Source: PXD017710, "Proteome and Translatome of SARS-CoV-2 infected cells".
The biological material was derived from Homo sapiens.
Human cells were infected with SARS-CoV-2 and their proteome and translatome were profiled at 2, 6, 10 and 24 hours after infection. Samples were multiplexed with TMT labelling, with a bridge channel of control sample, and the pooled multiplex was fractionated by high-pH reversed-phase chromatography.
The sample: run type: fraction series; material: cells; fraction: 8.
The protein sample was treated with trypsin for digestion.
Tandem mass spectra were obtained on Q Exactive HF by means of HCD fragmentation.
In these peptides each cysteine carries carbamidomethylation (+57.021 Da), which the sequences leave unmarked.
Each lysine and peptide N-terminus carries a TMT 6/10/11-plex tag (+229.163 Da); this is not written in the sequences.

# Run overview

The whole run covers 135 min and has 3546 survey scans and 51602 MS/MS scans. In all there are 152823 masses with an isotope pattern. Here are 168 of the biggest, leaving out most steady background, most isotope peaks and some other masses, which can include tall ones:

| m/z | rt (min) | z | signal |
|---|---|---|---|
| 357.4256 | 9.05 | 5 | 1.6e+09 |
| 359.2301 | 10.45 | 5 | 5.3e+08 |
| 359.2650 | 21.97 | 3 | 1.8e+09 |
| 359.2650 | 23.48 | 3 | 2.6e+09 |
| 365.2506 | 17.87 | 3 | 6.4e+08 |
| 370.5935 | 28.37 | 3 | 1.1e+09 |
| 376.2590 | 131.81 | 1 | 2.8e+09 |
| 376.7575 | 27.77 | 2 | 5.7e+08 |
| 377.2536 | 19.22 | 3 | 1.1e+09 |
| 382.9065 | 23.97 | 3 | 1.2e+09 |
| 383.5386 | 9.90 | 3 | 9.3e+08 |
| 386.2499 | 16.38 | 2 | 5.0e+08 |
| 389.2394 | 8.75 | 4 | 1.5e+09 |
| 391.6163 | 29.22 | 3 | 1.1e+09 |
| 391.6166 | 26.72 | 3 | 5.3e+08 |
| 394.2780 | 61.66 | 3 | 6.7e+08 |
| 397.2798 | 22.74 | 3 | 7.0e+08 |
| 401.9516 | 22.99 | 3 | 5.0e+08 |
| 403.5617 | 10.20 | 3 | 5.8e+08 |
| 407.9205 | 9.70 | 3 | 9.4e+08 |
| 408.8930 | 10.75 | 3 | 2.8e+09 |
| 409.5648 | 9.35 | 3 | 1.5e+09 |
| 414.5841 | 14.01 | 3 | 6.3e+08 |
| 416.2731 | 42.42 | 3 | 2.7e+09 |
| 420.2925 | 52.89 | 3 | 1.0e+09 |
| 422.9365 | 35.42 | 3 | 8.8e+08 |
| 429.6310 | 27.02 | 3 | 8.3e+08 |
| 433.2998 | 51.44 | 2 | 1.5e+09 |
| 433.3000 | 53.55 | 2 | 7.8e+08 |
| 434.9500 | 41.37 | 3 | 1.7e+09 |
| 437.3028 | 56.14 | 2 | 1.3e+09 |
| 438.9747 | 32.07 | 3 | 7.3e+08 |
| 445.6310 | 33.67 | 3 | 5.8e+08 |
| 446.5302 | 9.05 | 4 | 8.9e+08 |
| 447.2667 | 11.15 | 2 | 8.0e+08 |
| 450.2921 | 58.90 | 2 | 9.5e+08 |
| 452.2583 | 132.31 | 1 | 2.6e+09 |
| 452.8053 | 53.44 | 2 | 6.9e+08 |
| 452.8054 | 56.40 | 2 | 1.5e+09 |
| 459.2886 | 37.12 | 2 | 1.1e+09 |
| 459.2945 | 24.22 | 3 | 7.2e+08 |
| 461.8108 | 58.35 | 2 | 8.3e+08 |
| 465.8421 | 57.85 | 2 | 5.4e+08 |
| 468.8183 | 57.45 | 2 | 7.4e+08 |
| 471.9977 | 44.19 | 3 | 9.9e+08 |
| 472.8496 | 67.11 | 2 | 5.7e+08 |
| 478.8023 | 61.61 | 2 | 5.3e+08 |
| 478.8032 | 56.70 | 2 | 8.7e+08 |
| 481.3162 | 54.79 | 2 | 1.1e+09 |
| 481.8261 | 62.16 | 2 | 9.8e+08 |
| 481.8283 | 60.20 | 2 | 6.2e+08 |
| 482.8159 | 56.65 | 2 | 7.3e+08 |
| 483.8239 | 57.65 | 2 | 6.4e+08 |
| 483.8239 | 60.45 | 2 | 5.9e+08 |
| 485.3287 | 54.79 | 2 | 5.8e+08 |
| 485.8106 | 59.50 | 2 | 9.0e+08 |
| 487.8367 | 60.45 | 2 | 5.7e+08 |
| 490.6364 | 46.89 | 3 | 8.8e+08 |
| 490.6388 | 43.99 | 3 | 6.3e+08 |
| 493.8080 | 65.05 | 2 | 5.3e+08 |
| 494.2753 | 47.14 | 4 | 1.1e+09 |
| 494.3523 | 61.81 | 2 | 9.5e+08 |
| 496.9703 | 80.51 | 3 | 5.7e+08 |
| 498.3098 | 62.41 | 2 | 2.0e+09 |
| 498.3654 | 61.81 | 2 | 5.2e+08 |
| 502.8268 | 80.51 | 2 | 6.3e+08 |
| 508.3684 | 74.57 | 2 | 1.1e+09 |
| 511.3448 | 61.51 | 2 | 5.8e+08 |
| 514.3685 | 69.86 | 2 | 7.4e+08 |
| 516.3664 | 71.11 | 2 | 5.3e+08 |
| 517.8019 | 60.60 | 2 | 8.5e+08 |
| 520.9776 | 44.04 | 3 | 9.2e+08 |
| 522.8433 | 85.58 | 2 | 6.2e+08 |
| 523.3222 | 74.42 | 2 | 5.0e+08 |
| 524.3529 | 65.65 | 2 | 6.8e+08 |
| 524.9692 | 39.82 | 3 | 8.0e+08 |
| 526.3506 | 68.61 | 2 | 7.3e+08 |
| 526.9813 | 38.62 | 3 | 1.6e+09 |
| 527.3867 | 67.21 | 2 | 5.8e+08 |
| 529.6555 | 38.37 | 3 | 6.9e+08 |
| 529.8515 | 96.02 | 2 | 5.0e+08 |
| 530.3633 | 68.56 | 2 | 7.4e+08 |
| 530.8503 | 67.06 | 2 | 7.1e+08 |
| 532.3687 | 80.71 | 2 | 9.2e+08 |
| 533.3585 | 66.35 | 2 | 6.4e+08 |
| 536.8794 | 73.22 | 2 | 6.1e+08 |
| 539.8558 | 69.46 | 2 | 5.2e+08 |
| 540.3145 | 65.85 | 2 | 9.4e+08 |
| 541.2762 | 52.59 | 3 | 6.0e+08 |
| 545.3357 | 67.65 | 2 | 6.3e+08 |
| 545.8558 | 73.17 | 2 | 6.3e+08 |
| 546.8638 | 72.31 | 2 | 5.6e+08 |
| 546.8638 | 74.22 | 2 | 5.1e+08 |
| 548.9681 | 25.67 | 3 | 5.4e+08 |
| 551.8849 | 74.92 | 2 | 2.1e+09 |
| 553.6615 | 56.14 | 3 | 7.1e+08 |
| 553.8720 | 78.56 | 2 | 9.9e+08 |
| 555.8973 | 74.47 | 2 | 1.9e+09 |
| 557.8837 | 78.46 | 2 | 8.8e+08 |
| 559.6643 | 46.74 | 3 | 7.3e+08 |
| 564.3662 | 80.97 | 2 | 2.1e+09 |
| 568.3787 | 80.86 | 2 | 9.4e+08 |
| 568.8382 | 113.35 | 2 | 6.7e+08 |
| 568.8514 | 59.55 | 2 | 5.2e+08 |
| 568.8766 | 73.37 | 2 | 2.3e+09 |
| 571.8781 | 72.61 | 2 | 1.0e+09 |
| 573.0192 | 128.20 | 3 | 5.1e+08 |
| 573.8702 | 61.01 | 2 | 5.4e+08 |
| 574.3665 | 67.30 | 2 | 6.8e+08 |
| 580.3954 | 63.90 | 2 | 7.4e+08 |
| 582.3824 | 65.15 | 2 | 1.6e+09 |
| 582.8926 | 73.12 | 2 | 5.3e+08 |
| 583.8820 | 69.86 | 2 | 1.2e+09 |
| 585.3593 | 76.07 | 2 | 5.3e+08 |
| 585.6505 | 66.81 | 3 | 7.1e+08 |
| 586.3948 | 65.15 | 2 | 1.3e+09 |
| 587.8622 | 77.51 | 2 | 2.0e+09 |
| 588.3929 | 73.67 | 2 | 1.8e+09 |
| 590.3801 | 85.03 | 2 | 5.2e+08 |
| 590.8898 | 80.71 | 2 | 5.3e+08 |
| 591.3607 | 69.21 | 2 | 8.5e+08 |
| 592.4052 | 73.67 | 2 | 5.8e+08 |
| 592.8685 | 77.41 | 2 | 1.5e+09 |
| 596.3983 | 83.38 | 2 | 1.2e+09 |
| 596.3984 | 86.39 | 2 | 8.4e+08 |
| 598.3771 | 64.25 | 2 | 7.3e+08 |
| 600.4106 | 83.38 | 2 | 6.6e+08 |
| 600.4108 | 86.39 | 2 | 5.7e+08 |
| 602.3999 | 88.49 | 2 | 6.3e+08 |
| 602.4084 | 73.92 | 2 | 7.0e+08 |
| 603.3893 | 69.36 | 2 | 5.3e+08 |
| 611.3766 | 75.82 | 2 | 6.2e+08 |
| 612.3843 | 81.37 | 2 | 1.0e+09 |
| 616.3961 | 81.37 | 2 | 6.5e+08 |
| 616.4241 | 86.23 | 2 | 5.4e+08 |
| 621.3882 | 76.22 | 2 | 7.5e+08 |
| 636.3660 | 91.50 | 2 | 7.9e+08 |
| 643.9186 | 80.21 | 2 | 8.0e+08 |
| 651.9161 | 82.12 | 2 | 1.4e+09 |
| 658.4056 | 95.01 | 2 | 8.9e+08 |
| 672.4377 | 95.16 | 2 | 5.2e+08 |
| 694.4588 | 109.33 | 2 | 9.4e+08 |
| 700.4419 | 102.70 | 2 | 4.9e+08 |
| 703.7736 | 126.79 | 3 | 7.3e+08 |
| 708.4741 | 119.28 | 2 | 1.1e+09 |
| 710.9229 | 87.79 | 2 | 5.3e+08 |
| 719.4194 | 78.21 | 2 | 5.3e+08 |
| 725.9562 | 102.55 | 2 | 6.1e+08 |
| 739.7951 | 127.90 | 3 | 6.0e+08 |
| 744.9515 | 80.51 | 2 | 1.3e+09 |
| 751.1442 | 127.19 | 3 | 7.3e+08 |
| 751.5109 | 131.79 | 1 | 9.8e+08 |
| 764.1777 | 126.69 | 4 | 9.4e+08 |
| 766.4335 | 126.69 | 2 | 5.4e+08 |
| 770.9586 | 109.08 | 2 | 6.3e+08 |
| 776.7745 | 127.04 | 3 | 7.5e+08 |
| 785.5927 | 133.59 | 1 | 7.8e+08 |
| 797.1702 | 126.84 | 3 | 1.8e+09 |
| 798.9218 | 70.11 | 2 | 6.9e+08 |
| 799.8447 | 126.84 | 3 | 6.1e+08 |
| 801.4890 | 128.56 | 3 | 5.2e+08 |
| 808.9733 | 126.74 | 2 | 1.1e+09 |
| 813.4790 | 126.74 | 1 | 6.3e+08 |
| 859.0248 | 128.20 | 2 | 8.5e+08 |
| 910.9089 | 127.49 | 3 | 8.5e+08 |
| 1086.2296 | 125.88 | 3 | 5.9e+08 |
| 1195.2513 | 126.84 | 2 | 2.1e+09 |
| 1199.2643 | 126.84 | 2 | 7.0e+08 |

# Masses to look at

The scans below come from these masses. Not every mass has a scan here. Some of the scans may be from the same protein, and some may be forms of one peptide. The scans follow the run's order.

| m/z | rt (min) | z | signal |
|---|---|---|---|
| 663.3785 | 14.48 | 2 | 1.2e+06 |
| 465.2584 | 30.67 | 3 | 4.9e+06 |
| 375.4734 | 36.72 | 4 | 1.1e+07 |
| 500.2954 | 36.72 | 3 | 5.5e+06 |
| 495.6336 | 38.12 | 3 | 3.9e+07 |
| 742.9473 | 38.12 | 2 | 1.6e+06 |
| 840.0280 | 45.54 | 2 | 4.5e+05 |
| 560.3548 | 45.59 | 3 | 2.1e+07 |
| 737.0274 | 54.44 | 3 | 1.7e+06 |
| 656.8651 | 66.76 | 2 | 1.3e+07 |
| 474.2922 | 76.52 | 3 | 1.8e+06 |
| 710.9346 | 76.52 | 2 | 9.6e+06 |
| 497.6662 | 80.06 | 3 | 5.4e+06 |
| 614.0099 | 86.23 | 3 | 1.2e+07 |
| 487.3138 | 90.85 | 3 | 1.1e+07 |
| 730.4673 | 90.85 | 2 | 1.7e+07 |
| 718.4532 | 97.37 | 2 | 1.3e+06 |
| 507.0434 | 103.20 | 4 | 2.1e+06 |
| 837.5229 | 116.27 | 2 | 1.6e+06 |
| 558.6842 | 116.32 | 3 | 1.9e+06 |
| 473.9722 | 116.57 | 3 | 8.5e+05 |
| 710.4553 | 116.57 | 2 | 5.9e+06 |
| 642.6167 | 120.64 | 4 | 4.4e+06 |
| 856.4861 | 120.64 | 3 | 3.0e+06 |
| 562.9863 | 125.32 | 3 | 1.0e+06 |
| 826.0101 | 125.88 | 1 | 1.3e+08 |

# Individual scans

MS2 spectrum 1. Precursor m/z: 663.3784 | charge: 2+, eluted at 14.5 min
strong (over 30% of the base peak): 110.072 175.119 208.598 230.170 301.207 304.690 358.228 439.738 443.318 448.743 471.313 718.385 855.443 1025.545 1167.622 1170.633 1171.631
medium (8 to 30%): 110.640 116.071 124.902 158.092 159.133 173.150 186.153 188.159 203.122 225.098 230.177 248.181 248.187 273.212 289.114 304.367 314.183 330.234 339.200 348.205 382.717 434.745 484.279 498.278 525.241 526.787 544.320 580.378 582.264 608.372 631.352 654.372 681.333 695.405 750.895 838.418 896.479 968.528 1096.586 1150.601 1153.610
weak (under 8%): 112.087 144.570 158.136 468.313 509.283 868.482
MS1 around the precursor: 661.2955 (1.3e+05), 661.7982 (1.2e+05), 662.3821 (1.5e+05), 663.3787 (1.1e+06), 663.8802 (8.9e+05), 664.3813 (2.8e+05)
Assignment: AGIHSSNVGVR (confident, 99%)
From: HEAT repeat-containing protein 3 (HEATR3, Q7Z4Q2)
Assignments:
- 230.170: tag ion
- 110.072: immonium H
- 471.313: b3
- 358.228: b2
- 175.119: y1
- 855.443: y8
- 448.743: b7²⁺
- 443.318: a3
- 718.385: y7
- 1025.545: y10
- 301.207: b1
- 439.738: b7-H2O²⁺
- 580.378: a4
- 348.205: b5²⁺
- 608.372: b4
- 382.717: b6-H2O²⁺
- 158.092: y1-NH3
- 273.212: a1
- 896.479: b7
- 631.352: y6
- 526.787: b9²⁺
- 544.320: y5
- 654.372: parent-H2O²⁺
- 225.098: internal HS
- 695.405: b5
- 289.114: internal SSN
- 330.234: a2
- 838.418: y8-NH3
- 498.278: b8²⁺
- 968.528: y9
- 339.200: b5-H2O²⁺
- 314.183: y3-NH3
- 112.087: immonium R-NH3
- 868.482: a7

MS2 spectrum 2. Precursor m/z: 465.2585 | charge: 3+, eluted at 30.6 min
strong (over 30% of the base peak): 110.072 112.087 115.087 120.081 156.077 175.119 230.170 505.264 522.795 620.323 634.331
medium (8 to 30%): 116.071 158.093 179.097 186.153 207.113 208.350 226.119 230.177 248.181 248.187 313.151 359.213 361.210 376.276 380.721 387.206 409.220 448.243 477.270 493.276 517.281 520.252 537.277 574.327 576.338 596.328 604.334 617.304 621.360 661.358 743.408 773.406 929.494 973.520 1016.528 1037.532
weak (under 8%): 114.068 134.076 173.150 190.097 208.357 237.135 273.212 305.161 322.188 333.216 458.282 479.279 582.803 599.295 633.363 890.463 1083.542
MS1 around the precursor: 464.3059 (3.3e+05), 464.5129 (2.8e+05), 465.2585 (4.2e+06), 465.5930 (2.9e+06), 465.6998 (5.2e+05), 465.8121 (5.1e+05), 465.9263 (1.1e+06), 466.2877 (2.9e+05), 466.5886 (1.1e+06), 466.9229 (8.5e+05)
Assignment: MSGVRPQSFR (confident, 99%)
From: Prolyl 3-hydroxylase 3 (P3H3, Q8IVL6)
Assignments:
- 634.331: y5
- 230.170: tag ion
- 120.081: immonium F
- 505.264: b3
- 175.119: y1
- 112.087: immonium R-NH3
- 1016.528: y9-NH3
- 158.093: y1-NH3
- 604.334: b4
- 226.119: internal PQ
- 743.408: b5-NH3
- 409.220: y3
- 448.243: b2
- 537.277: y4
- 361.210: b1
- 576.338: a4
- 520.252: y4-NH3
- 517.281: y9²⁺
- 493.276: b7²⁺
- 617.304: y5-NH3
- 387.206: y6-NH3²⁺
- 929.494: y8-NH3
- 773.406: y6-NH3
- 380.721: b5²⁺
- 313.151: internal PQS
- 477.270: a3
- 333.216: a1
- 305.161: y2-NH3
- 322.188: y2

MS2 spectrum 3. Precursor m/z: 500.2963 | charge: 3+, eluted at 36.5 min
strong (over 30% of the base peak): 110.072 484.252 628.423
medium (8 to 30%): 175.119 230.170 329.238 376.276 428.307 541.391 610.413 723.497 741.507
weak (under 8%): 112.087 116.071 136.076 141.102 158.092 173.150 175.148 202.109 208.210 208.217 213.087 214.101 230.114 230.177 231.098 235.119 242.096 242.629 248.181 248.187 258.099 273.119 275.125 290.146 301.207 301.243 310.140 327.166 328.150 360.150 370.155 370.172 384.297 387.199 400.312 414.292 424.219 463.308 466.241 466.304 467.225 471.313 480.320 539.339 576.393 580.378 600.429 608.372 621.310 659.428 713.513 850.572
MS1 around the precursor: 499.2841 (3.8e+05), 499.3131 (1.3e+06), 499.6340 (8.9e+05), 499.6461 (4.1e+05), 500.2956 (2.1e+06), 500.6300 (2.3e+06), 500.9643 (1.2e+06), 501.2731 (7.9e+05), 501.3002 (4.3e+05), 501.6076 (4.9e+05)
Assignment: VVLSLHHPPDR (confident, 99%)
From: Nuclear pore complex protein Nup98-Nup96 (NUP98, P52948)
Assignments:
- 110.072: immonium H
- 484.252: y4
- 628.423: b4
- 175.119: y1
- 230.170: tag ion
- 428.307: b2
- 541.391: b3
- 610.413: b4-H2O
- 329.238: b1
- 723.497: b5-H2O
- 741.507: b5
- 387.199: y3
- 466.241: y4-H2O
- 467.225: y4-NH3
- 370.172: y3-NH3
- 213.087: internal PD
- 301.243: a1
- 621.310: y5
- 235.119: internal HP
- 713.513: a5
- 242.629: y4²⁺
- 273.119: y2-NH3
- 310.140: internal PPD
- 158.092: y1-NH3
- 290.146: y2
- 275.125: internal HH
- 600.429: a4
- 112.087: immonium R-NH3
- 400.312: a2

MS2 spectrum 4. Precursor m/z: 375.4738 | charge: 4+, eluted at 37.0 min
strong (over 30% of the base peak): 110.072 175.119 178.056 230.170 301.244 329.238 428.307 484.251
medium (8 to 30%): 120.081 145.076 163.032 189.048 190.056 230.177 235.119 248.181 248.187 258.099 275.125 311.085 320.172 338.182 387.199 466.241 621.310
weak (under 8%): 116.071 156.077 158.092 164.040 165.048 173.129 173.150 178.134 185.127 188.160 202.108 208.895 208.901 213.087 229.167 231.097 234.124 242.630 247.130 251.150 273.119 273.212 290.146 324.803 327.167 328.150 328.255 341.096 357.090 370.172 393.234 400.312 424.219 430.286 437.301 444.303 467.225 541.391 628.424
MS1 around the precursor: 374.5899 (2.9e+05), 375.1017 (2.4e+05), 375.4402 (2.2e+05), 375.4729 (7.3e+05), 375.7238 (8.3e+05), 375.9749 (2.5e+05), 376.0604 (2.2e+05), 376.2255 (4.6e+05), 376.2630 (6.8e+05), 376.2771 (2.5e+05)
Same neutral mass as scan 3, in a different charge state and at about the same time. Shared peaks include scan 3's b3, b4, y1, y2, y3, y4, y4²⁺ and y5.
Assignment: VVLSLHHPPDR (confident, 99%)
From: Nuclear pore complex protein Nup98-Nup96 (NUP98, P52948)
Assignments:
- 110.072: immonium H
- 329.238: b1
- 230.170: tag ion
- 484.251: y4
- 175.119: y1
- 428.307: b2
- 301.244: a1
- 387.199: y3
- 621.310: y5
- 320.172: internal SLH-H2O
- 338.182: internal SLH
- 466.241: y4-H2O
- 275.125: internal HH
- 235.119: internal HP
- 541.391: b3
- 400.312: a2
- 370.172: y3-NH3
- 251.150: internal LH
- 467.225: y4-NH3
- 247.130: internal HH-CO
- 628.424: b4
- 242.630: y4²⁺
- 158.092: y1-NH3
- 273.119: y2-NH3
- 213.087: internal PD
- 290.146: y2

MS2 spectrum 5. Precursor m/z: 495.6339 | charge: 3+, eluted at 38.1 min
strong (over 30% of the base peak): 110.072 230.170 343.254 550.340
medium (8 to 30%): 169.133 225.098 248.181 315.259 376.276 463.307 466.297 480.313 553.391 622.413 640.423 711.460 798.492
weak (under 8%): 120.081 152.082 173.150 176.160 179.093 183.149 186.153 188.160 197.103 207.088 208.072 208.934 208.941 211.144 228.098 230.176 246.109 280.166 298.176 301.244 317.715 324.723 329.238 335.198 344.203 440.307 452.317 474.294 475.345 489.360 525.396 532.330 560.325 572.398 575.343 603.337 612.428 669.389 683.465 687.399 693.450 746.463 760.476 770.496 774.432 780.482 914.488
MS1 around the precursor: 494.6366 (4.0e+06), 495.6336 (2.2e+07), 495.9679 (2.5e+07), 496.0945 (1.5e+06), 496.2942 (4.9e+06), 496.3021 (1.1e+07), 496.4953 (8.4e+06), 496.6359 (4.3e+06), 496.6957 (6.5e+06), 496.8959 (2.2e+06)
Assignment: LPISASHSSK (confident, 99%)
From: Nuclear pore complex protein Nup98-Nup96 (NUP98, P52948)
Assignments:
- 110.072: immonium H
- 230.170: tag ion
- 343.254: b1
- 550.340: y3
- 463.307: y2
- 376.276: y1
- 315.259: a1
- 640.423: b4
- 553.391: b3
- 711.460: b5
- 622.413: b4-H2O
- 225.098: internal SH
- 798.492: b6
- 780.482: b6-H2O
- 183.149: internal PI-CO
- 335.198: y4-H2O²⁺
- 683.465: a5
- 440.307: b2
- 197.103: internal SH-CO
- 687.399: y4
- 525.396: a3
- 298.176: internal PIS
- 211.144: internal PI
- 770.496: a6
- 612.428: a4
- 774.432: y5
- 344.203: y4²⁺
- 693.450: b5-H2O
- 532.330: y3-H2O
- 207.088: internal SH-H2O
- 228.098: internal SAS-H2O
- 280.166: internal PIS-H2O
- 669.389: y4-H2O
- 246.109: internal SAS
- 914.488: y7-H2O

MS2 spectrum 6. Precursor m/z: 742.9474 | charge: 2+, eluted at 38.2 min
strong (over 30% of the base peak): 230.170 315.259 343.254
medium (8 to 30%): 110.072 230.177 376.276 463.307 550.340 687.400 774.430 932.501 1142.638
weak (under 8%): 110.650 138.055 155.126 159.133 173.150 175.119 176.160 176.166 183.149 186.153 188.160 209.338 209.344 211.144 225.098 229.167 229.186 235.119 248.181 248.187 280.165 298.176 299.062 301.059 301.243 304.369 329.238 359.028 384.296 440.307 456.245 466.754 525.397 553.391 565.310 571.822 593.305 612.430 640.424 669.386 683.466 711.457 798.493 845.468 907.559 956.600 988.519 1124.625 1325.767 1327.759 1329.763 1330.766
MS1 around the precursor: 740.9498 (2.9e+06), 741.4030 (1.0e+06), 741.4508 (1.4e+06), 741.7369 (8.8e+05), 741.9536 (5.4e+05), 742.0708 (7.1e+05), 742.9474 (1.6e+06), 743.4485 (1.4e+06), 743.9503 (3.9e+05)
Same neutral mass as scan 5, at another charge and at about the same time. Shared peaks include scan 5's b4, b5, b6, y1, y2, y3, y4 and y5.
Assignment: LPISASHSSK (confident, 99%)
From: Nuclear pore complex protein Nup98-Nup96 (NUP98, P52948)
Assignments:
- 230.170: tag ion
- 343.254: b1
- 315.259: a1
- 550.340: y3
- 1142.638: y9
- 110.072: immonium H
- 463.307: y2
- 687.400: y4
- 932.501: y7
- 376.276: y1
- 774.430: y5
- 183.149: internal PI-CO
- 440.307: b2
- 845.468: y6
- 571.822: y9²⁺
- 1124.625: y9-H2O
- 211.144: internal PI
- 798.493: b6
- 298.176: internal PIS
- 466.754: y7²⁺
- 525.397: a3
- 456.245: internal PISAS
- 225.098: internal SH
- 711.457: b5
- 683.466: a5
- 280.165: internal PIS-H2O
- 612.430: a4
- 553.391: b3
- 640.424: b4
- 593.305: internal PISASH
- 669.386: y4-H2O

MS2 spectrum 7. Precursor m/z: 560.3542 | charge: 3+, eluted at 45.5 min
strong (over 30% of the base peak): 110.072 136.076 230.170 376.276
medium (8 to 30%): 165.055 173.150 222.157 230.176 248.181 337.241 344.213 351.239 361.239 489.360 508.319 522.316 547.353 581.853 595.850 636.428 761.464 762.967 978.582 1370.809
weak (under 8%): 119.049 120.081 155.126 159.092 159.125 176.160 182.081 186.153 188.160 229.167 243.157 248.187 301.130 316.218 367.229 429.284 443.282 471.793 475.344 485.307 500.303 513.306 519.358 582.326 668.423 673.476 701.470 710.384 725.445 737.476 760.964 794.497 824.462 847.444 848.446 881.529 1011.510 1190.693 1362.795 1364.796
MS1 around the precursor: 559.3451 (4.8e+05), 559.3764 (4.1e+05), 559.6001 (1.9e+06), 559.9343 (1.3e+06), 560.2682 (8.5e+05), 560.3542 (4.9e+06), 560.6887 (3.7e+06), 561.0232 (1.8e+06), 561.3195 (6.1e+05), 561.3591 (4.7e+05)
Assignment: NKPSGTFIK (confident, 99%)
From: DBIRD complex subunit ZNF326 (ZNF326, Q5BKZ1)
Assignments:
- 230.170: tag ion
- 376.276: y1
- 978.582: y7
- 344.213: b1
- 489.360: y2
- 595.850: b7²⁺
- 522.316: b6²⁺
- 636.428: y3
- 351.239: b2²⁺
- 120.081: immonium F
- 794.497: y5
- 316.218: a1
- 513.306: b6-H2O²⁺
- 881.529: y6
- 701.470: b2
- 737.476: y4
- 673.476: a2
- 668.423: y8²⁺
- 471.793: b5²⁺
- 1190.693: b7
- 443.282: b4²⁺

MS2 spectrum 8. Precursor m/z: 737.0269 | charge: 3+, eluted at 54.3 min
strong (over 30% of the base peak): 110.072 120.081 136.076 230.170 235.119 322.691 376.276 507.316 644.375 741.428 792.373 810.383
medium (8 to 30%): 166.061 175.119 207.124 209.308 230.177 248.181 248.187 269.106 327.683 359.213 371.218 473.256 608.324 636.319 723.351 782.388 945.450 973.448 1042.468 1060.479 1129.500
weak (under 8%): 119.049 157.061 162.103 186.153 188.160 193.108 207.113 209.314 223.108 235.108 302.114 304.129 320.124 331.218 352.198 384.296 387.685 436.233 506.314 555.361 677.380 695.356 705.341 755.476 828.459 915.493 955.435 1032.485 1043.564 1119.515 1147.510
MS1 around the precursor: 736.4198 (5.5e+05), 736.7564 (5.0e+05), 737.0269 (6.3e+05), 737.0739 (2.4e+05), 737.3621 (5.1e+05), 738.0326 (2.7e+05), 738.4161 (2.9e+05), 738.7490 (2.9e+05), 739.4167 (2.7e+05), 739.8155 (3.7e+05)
Assignment: ENYSSYSSFSSPHMK (confident, 99%)
From: DBIRD complex subunit ZNF326 (ZNF326, Q5BKZ1)
Assignments:
- 507.316: y2
- 136.076: immonium Y
- 230.170: tag ion
- 110.072: immonium H
- 120.081: immonium F
- 376.276: y1
- 810.383: b5
- 322.691: y3²⁺
- 792.373: b5-H2O
- 741.428: y4
- 644.375: y3
- 235.119: internal PH
- 636.319: b3
- 723.351: b4
- 473.256: b2
- 1129.500: b8-H2O
- 1060.479: b7
- 973.448: b6
- 608.324: a3
- 945.450: a6
- 1042.468: b7-H2O
- 207.124: internal PH-CO
- 359.213: b1
- 782.388: a5
- 371.218: y4²⁺
- 269.106: internal HM
- 1147.510: b8
- 955.435: b6-H2O
- 915.493: y6
- 207.113: internal SF-CO
- 705.341: b4-H2O
- 235.108: internal SF
- 828.459: y5
- 331.218: a1
- 1119.515: a8
- 1032.485: a7
- 695.356: a4

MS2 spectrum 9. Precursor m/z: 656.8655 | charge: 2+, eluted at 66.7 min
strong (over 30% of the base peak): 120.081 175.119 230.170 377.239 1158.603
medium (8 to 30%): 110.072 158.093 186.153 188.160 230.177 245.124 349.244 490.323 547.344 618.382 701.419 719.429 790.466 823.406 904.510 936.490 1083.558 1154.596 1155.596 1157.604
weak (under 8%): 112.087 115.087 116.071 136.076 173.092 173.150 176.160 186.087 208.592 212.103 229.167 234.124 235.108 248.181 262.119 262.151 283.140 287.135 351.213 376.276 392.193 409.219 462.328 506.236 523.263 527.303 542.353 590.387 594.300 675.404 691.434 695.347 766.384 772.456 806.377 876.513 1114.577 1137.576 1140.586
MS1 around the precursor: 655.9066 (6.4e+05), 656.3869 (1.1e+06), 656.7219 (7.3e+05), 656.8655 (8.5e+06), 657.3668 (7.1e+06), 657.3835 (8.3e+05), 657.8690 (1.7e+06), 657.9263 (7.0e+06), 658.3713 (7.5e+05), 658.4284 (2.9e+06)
Assignment: FIGATANFSR (confident, 99%)
From: Ribonuclease H2 subunit C (RNASEH2C, Q8TDP1)
Assignments:
- 230.170: tag ion
- 377.239: b1
- 120.081: immonium F
- 175.119: y1
- 349.244: a1
- 823.406: y8
- 618.382: b4
- 936.490: y9
- 904.510: b7
- 719.429: b5
- 547.344: b3
- 158.093: y1-NH3
- 490.323: b2
- 790.466: b6
- 245.124: y2-NH3
- 701.419: b5-H2O
- 506.236: y4-NH3
- 462.328: a2
- 112.087: immonium R-NH3
- 594.300: y5
- 392.193: y3-NH3
- 590.387: a4
- 772.456: b6-H2O
- 262.151: y2
- 234.124: internal NF-CO
- 695.347: y6
- 186.087: internal AN
- 691.434: a5
- 287.135: internal TAN
- 523.263: y4
- 409.219: y3
- 262.119: internal NF
- 766.384: y7
- 173.092: internal AT
- 806.377: y8-NH3
- 876.513: a7
- 235.108: internal FS

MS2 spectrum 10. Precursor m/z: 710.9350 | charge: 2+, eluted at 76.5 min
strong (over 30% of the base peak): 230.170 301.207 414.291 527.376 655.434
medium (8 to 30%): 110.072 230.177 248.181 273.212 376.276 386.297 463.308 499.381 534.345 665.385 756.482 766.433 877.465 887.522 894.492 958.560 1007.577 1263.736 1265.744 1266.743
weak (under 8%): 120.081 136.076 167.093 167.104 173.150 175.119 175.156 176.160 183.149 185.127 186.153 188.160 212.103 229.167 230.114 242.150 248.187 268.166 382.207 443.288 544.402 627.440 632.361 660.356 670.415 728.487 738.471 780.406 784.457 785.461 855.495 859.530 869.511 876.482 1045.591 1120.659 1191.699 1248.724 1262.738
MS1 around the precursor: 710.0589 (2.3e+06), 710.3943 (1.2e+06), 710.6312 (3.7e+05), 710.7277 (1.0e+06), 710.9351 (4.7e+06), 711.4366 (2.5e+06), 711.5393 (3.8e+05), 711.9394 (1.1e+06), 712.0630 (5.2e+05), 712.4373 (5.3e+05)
Assignment: ALLQTMASK (confident, 99%)
From: HEAT repeat-containing protein 3 (HEATR3, Q7Z4Q2)
Assignments:
- 230.170: tag ion
- 301.207: b1
- 414.291: b2
- 527.376: b3
- 655.434: b4
- 273.212: a1
- 766.433: y5
- 463.308: y2
- 534.345: y3
- 376.276: y1
- 756.482: b5
- 386.297: a2
- 665.385: y4
- 1007.577: y7
- 894.492: y6
- 887.522: b6
- 499.381: a3
- 958.560: b7
- 877.465: y6-NH3
- 1120.659: y8
- 738.471: b5-H2O
- 627.440: a4
- 728.487: a5
- 869.511: b6-H2O
- 1045.591: b8
- 876.482: y6-H2O
- 212.103: internal QT-H2O
- 242.150: internal LQ
- 859.530: a6
- 230.114: internal QT

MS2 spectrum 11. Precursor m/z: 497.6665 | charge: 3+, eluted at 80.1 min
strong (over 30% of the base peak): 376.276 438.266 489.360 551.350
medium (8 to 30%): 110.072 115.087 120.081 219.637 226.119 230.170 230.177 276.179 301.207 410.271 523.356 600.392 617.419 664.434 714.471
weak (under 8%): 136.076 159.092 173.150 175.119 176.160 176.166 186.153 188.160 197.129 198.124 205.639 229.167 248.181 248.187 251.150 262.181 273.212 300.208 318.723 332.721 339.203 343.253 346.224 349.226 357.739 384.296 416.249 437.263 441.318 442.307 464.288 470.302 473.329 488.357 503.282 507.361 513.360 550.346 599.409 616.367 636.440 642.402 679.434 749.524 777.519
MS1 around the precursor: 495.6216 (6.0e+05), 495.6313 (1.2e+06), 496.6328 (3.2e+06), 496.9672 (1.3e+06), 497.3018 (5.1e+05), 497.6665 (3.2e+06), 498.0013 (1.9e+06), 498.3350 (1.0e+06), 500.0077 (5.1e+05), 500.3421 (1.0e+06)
Assignment: AHLLLPQLK (confident, 99%)
From: Receptor-type tyrosine-protein phosphatase mu (PTPRM, P28827)
Assignments:
- 438.266: b2
- 551.350: b3
- 489.360: y2
- 376.276: y1
- 230.170: tag ion
- 714.471: y4
- 664.434: b4
- 301.207: b1
- 226.119: internal PQ
- 617.419: y3
- 600.392: y3-NH3
- 410.271: a2
- 523.356: a3
- 276.179: b3²⁺
- 110.072: immonium H
- 219.637: b2²⁺
- 273.212: a1
- 198.124: internal PQ-CO
- 349.226: y4-NH3²⁺
- 357.739: y4²⁺
- 636.440: a4
- 599.409: y3-H2O
- 777.519: b5
- 332.721: b4²⁺
- 339.203: internal LPQ
- 251.150: internal HL
- 749.524: a5

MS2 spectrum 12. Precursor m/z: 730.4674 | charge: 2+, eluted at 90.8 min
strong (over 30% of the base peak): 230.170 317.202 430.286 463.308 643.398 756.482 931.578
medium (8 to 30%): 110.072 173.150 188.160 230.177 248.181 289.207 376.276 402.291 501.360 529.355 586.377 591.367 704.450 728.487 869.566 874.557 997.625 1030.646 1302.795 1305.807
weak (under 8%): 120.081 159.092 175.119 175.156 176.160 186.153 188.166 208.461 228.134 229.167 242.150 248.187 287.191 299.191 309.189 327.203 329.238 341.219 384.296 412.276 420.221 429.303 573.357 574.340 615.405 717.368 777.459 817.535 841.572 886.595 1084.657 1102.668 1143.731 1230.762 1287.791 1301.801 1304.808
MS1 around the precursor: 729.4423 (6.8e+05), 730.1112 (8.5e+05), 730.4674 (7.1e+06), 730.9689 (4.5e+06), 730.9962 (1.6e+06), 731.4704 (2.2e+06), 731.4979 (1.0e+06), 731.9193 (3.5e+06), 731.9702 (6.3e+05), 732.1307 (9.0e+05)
Assignment: SLVGGLLQSK (confident, 99%)
From: Nuclear pore complex protein Nup98-Nup96 (NUP98, P52948)
Assignments:
- 230.170: tag ion
- 430.286: b2
- 317.202: b1
- 643.398: b5
- 463.308: y2
- 931.578: y7
- 756.482: b6
- 529.355: b3
- 376.276: y1
- 402.291: a2
- 591.367: y3
- 704.450: y4
- 728.487: a6
- 869.566: b7
- 289.207: a1
- 586.377: b4
- 501.360: a3
- 1030.646: y8
- 997.625: b8
- 874.557: y6
- 1143.731: y9
- 574.340: y3-NH3
- 412.276: b2-H2O
- 817.535: y5
- 228.134: internal GGL
- 1084.657: b9
- 341.219: internal GGLL
- 841.572: a7
- 615.405: a5
- 242.150: internal LQ
- 327.203: internal LVGG
- 573.357: y3-H2O

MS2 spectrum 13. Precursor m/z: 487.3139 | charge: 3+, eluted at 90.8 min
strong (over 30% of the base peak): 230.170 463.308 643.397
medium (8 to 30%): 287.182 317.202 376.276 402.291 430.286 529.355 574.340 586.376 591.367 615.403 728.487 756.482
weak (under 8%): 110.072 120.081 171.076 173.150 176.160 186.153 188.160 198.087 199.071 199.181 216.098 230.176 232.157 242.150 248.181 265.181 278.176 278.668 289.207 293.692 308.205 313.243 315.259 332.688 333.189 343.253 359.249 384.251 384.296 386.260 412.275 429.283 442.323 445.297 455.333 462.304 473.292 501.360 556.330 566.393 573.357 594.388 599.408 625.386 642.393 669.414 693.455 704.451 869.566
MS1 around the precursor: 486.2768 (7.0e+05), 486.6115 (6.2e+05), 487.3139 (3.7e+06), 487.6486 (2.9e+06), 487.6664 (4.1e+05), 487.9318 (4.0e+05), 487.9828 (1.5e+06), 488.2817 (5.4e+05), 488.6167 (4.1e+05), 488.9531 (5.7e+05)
Same neutral mass as scan 12, in a different charge state and at about the same time. Shared peaks include that scan's b4, b5, b6, b7, y1, y2, y3 and y4.
Assignment: SLVGGLLQSK (confident, 99%)
From: Nuclear pore complex protein Nup98-Nup96 (NUP98, P52948)
Assignments:
- 643.397: b5
- 463.308: y2
- 230.170: tag ion
- 430.286: b2
- 376.276: y1
- 756.482: b6
- 728.487: a6
- 591.367: y3
- 586.376: b4
- 529.355: b3
- 574.340: y3-NH3
- 317.202: b1
- 615.403: a5
- 402.291: a2
- 287.182: y3-H2O²⁺
- 573.357: y3-H2O
- 501.360: a3
- 704.451: y4
- 445.297: y2-H2O
- 242.150: internal LQ
- 289.207: a1
- 232.157: y2²⁺
- 412.275: b2-H2O
- 869.566: b7
- 198.087: internal QS-H2O
- 625.386: b5-H2O
- 359.249: y1-NH3
- 216.098: internal QS

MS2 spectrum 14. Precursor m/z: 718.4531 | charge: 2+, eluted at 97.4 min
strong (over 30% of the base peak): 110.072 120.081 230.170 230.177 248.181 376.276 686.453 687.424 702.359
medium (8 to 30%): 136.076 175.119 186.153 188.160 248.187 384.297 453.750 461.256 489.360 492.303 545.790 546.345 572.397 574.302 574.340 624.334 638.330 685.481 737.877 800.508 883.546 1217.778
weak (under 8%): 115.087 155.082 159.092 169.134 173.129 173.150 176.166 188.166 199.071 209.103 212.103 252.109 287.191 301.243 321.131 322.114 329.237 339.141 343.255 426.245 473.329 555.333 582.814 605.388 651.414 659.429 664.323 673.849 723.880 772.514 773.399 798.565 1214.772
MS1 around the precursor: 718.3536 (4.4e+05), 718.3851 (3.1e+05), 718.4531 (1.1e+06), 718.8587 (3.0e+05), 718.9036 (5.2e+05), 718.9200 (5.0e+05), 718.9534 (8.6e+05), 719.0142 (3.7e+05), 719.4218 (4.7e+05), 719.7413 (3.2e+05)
Assignment: GSSLLLM[Oxidation]LK (fairly confident, 90%)
From: Leucyl-cystinyl aminopeptidase (LNPEP, Q9UIQ6)
Assignments:
- 230.170: tag ion
- 686.453: parent-CH4SO²⁺
- 376.276: y1
- 687.424: b5
- 574.340: b4
- 800.508: b6
- 572.397: y3-CH4SO
- 461.256: b3
- 546.345: a4
- 489.360: y2
- 883.546: b7-CH4SO
- 685.481: y4-CH4SO
- 659.429: a5
- 798.565: y5-CH4SO
- 287.191: b1
- 772.514: a6

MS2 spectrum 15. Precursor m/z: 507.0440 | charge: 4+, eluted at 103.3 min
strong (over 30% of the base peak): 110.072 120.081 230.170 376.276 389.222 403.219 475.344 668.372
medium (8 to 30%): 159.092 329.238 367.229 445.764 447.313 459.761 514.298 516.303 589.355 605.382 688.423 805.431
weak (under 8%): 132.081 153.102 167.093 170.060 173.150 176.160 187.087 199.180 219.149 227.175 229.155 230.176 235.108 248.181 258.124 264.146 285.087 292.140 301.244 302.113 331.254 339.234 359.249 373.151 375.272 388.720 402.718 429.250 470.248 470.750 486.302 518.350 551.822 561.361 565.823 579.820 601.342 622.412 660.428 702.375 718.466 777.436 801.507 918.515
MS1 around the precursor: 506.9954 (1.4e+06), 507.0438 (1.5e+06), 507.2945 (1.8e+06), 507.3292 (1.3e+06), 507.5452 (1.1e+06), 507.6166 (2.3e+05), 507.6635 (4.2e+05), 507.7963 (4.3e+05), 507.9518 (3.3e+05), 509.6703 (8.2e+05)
Assignment: HFPGHLLAWDFVK (confident, 99%)
From: Leucyl-cystinyl aminopeptidase (LNPEP, Q9UIQ6)
Assignments:
- 376.276: y1
- 120.081: immonium F
- 403.219: b5²⁺
- 110.072: immonium H
- 475.344: y2
- 230.170: tag ion
- 668.372: b4
- 459.761: b6²⁺
- 514.298: b2
- 159.092: immonium W
- 367.229: b1
- 605.382: y3-NH3
- 805.431: b5
- 516.303: b7²⁺
- 622.412: y3
- 551.822: b8²⁺
- 777.436: a5
- 339.234: a1
- 486.302: a2
- 359.249: y1-NH3
- 292.140: internal PGH
- 199.180: internal LL-CO
- 227.175: internal LL
- 373.151: internal AWD
- 702.375: b10²⁺
- 258.124: internal AW
- 918.515: b6
- 302.113: internal WD

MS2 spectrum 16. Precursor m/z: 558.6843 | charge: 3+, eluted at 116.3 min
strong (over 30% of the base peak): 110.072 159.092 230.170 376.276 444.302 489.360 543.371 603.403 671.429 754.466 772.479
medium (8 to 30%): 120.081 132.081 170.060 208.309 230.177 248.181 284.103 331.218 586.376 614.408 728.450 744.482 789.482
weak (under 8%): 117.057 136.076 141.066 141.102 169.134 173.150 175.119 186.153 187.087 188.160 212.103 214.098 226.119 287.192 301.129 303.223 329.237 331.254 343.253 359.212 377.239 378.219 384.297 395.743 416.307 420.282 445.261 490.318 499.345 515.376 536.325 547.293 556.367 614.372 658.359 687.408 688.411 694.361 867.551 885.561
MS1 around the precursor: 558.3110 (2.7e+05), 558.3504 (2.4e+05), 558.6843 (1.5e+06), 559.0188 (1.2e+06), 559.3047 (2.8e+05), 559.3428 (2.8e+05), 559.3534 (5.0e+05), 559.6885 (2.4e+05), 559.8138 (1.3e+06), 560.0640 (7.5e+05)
Assignment: TLVAGTIWNLK (confident, 99%)
From: HEAT repeat-containing protein 3 (HEATR3, Q7Z4Q2)
Assignments:
- 159.092: immonium W
- 376.276: y1
- 230.170: tag ion
- 543.371: b3
- 489.360: y2
- 444.302: b2
- 671.429: b5
- 754.466: b6-H2O
- 772.479: b6
- 603.403: y3
- 614.408: b4
- 331.218: b1
- 744.482: a6
- 789.482: y4
- 586.376: y3-NH3
- 867.551: b7-H2O
- 515.376: a3
- 416.307: a2
- 885.561: b7
- 303.223: a1
- 301.129: internal WN

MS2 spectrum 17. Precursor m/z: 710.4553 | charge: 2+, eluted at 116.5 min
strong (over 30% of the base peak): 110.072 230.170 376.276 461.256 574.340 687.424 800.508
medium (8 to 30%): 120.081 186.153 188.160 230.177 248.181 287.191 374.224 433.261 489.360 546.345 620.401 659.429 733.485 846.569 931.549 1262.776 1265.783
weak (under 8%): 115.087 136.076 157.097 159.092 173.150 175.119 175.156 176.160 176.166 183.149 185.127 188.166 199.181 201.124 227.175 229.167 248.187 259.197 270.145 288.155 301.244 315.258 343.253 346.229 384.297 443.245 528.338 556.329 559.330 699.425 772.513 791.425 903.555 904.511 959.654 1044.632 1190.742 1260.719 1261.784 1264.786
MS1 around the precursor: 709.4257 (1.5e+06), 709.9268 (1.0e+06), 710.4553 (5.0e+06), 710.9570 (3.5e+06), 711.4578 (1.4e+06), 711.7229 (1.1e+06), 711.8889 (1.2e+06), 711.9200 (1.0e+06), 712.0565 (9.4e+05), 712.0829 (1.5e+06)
Relative to scan 14, the neutral mass is about 16.00 Da lighter. Recurring here: scan 14's b1, b3, b4, b5, b6, y1 and y2.
Assignment: GSSLLLMLK (confident, 99%)
From: Leucyl-cystinyl aminopeptidase (LNPEP, Q9UIQ6)
Assignments:
- 230.170: tag ion
- 687.424: b5
- 574.340: b4
- 800.508: b6
- 376.276: y1
- 461.256: b3
- 546.345: a4
- 489.360: y2
- 620.401: y3
- 931.549: b7
- 733.485: y4
- 659.429: a5
- 433.261: a3
- 374.224: b2
- 846.569: y5
- 287.191: b1
- 772.513: a6
- 346.229: a2
- 1044.632: b8
- 556.329: b4-H2O
- 443.245: b3-H2O
- 259.197: a1
- 227.175: internal LL
- 903.555: a7
- 199.181: internal LL-CO
- 959.654: y6
- 270.145: internal SSL-H2O
- 201.124: internal SL
- 288.155: internal SSL

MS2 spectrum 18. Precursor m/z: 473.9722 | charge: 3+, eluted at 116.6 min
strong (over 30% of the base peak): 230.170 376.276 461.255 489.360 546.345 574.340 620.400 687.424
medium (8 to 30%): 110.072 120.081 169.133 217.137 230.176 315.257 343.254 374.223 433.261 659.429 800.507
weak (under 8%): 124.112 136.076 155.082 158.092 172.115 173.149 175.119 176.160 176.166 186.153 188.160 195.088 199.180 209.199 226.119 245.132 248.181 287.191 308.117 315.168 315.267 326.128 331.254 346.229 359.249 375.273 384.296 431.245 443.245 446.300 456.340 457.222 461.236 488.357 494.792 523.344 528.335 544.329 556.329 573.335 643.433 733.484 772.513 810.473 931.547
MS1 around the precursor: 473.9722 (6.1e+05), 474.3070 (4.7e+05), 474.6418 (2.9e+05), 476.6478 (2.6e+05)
Same neutral mass as scan 17, in a different charge state and at about the same time. Recurring here: scan 17's b4, b5, b6, b7, y1, y2, y3 and y4.
Assignment: GSSLLLMLK (confident, 99%)
From: Leucyl-cystinyl aminopeptidase (LNPEP, Q9UIQ6)
Assignments:
- 574.340: b4
- 376.276: y1
- 687.424: b5
- 489.360: y2
- 461.255: b3
- 230.170: tag ion
- 546.345: a4
- 620.400: y3
- 800.507: b6
- 659.429: a5
- 433.261: a3
- 217.137: internal LM-CO
- 374.223: b2
- 733.484: y4
- 443.245: b3-H2O
- 556.329: b4-H2O
- 287.191: b1
- 346.229: a2
- 359.249: y1-NH3
- 772.513: a6
- 245.132: internal LM
- 931.547: b7

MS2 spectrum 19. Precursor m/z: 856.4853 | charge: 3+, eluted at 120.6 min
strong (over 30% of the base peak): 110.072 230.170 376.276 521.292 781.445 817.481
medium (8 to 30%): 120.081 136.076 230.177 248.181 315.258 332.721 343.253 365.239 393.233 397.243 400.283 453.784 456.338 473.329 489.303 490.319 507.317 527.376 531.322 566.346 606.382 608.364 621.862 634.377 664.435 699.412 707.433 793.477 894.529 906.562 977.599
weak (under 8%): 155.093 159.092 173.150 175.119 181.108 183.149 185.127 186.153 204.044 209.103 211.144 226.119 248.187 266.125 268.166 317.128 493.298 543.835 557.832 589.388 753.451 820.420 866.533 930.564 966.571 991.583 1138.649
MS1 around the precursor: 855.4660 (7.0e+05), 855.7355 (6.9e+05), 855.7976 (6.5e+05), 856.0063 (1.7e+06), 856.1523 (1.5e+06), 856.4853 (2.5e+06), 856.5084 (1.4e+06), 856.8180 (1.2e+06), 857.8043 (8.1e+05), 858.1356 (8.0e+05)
Assignment: IIAHELAHQWFGNLVTMK isolated at M+1 (confident, 99%)
From: Leucyl-cystinyl aminopeptidase (LNPEP, Q9UIQ6)
Assignments:
- 230.170: tag ion
- 110.072: immonium H
- 376.276: y1
- 793.477: b5
- 120.081: immonium F
- 397.243: b5²⁺
- 977.599: b7
- 527.376: b3
- 608.364: y3
- 906.562: b6
- 343.253: b1
- 456.338: b2
- 453.784: b6²⁺
- 507.317: y2
- 664.435: b4
- 332.721: b4²⁺
- 707.433: y4
- 621.862: b9²⁺
- 489.303: b7²⁺
- 315.258: a1
- 159.092: immonium W
- 266.125: internal HQ
- 185.127: internal IA
- 991.583: y7
- 557.832: b8²⁺
- 209.103: internal AH
- 1138.649: y8
- 181.108: internal AH-CO

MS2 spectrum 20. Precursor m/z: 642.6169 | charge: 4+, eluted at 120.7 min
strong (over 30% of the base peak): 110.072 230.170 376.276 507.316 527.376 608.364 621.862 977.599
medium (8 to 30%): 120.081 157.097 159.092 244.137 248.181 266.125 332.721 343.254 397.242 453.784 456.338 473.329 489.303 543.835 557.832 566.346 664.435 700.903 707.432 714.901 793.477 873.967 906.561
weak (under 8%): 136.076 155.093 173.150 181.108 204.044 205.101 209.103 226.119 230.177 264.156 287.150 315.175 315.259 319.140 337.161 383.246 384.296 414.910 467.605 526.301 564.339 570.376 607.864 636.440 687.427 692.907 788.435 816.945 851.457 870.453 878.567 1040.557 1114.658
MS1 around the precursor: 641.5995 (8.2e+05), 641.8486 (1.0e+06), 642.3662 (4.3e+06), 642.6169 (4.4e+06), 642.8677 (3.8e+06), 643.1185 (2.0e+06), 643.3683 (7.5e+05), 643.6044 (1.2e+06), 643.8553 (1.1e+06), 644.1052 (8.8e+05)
Assignment: IIAHELAHQWFGNLVTMK isolated at M+1 (confident, 99%)
From: Leucyl-cystinyl aminopeptidase (LNPEP, Q9UIQ6)
Assignments:
- 608.364: y3
- 110.072: immonium H
- 376.276: y1
- 621.862: b9²⁺
- 230.170: tag ion
- 507.316: y2
- 977.599: b7
- 527.376: b3
- 120.081: immonium F
- 793.477: b5
- 397.242: b5²⁺
- 557.832: b8²⁺
- 906.561: b6
- 489.303: b7²⁺
- 159.092: immonium W
- 707.432: y4
- 332.721: b4²⁺
- 453.784: b6²⁺
- 456.338: b2
- 343.254: b1
- 664.435: b4
- 266.125: internal HQ
- 714.901: b10²⁺
- 873.967: b13²⁺
- 315.259: a1
- 414.910: b9³⁺
- 816.945: b12²⁺
- 337.161: internal AHQ
- 1114.658: b8
- 636.440: a4
- 181.108: internal AH-CO
- 788.435: b11²⁺
- 209.103: internal AH
- 319.140: internal FGN
- 878.567: a6

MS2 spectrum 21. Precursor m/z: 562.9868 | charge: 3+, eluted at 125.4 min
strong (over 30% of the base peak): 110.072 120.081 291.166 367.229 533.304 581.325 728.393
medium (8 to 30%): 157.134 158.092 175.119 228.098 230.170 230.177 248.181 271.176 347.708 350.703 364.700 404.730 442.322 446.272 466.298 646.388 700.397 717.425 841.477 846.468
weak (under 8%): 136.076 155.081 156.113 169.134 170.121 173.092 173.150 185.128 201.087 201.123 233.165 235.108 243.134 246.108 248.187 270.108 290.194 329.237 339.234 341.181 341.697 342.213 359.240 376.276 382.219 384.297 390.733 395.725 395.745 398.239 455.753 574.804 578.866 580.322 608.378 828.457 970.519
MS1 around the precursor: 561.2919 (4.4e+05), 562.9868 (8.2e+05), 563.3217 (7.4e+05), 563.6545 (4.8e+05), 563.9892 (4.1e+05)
Assignment: HVDFLEAISSALR (confident, 99%)
From: HEAT repeat-containing protein 3 (HEATR3, Q7Z4Q2)
Assignments:
- 581.325: b3
- 120.081: immonium F
- 291.166: b3²⁺
- 110.072: immonium H
- 533.304: y5
- 728.393: b4
- 367.229: b1
- 175.119: y1
- 230.170: tag ion
- 717.425: y7
- 646.388: y6
- 846.468: y8
- 364.700: b4²⁺
- 700.397: y7-NH3
- 350.703: y7-NH3²⁺
- 446.272: y4
- 466.298: b2
- 228.098: internal SSA-H2O
- 271.176: y2-NH3
- 158.092: y1-NH3
- 157.134: internal AI-CO
- 841.477: b5
- 970.519: b6
- 246.108: internal SSA
- 185.128: internal AI
- 339.234: a1
- 342.213: y3-NH3
- 828.457: y8-H2O
- 201.087: internal EA
- 243.134: internal LE
- 201.123: internal IS
- 359.240: y3
- 173.092: internal EA-CO

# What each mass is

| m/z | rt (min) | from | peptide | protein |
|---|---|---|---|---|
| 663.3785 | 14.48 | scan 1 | AGIHSSNVGVR | HEATR3 |
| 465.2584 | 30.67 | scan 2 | MSGVRPQSFR | P3H3 |
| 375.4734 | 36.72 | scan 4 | VVLSLHHPPDR | NUP98 |
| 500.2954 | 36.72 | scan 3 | VVLSLHHPPDR | NUP98 |
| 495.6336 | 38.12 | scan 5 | LPISASHSSK | NUP98 |
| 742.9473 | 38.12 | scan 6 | LPISASHSSK | NUP98 |
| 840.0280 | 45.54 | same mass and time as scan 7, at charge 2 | NKPSGTFIK | ZNF326 |
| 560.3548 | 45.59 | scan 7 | NKPSGTFIK | ZNF326 |
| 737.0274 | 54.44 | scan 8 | ENYSSYSSFSSPHMK | ZNF326 |
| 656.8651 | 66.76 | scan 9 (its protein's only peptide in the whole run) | FIGATANFSR | RNASEH2C (rests on one peptide) |
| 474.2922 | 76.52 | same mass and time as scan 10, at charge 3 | ALLQTMASK | HEATR3 |
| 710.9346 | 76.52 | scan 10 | ALLQTMASK | HEATR3 |
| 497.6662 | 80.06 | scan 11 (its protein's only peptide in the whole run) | AHLLLPQLK | PTPRM (rests on one peptide) |
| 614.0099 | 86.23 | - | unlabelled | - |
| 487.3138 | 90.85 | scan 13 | SLVGGLLQSK | NUP98 |
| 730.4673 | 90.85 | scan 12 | SLVGGLLQSK | NUP98 |
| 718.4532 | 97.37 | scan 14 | GSSLLLM[Oxidation]LK | LNPEP |
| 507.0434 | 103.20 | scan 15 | HFPGHLLAWDFVK | LNPEP |
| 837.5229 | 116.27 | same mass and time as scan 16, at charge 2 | TLVAGTIWNLK | HEATR3 |
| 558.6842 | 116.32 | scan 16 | TLVAGTIWNLK | HEATR3 |
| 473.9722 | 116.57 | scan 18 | GSSLLLMLK | LNPEP |
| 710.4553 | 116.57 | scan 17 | GSSLLLMLK | LNPEP |
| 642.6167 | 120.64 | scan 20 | IIAHELAHQWFGNLVTMK isolated at M+1 | LNPEP |
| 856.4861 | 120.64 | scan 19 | IIAHELAHQWFGNLVTMK isolated at M+1 | LNPEP |
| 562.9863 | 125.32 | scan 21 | HVDFLEAISSALR | HEATR3 |
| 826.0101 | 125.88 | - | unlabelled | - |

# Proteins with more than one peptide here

- Scans 1, 10, 16 and 21: 4 peptides of HEAT repeat-containing protein 3 (HEATR3, Q7Z4Q2). These scans cover residues 251-261, 508-529 and 546-556 of its 680 residues.
- Scans 3, 4, 5, 6, 12 and 13: 3 peptides of Nuclear pore complex protein Nup98-Nup96 (NUP98, P52948). These scans cover residues 1031-1040, 1043-1052 and 1757-1767 of its 1817 residues.
- Scans 7 and 8: 2 peptides of DBIRD complex subunit ZNF326 (ZNF326, Q5BKZ1). These scans cover residues 152-166 and 246-254 of its 582 residues.
- Scans 14, 15, 17, 18, 19 and 20: 3 peptides of Leucyl-cystinyl aminopeptidase (LNPEP, Q9UIQ6). These scans cover residues 461-478, 552-560 and 934-946 of its 1025 residues.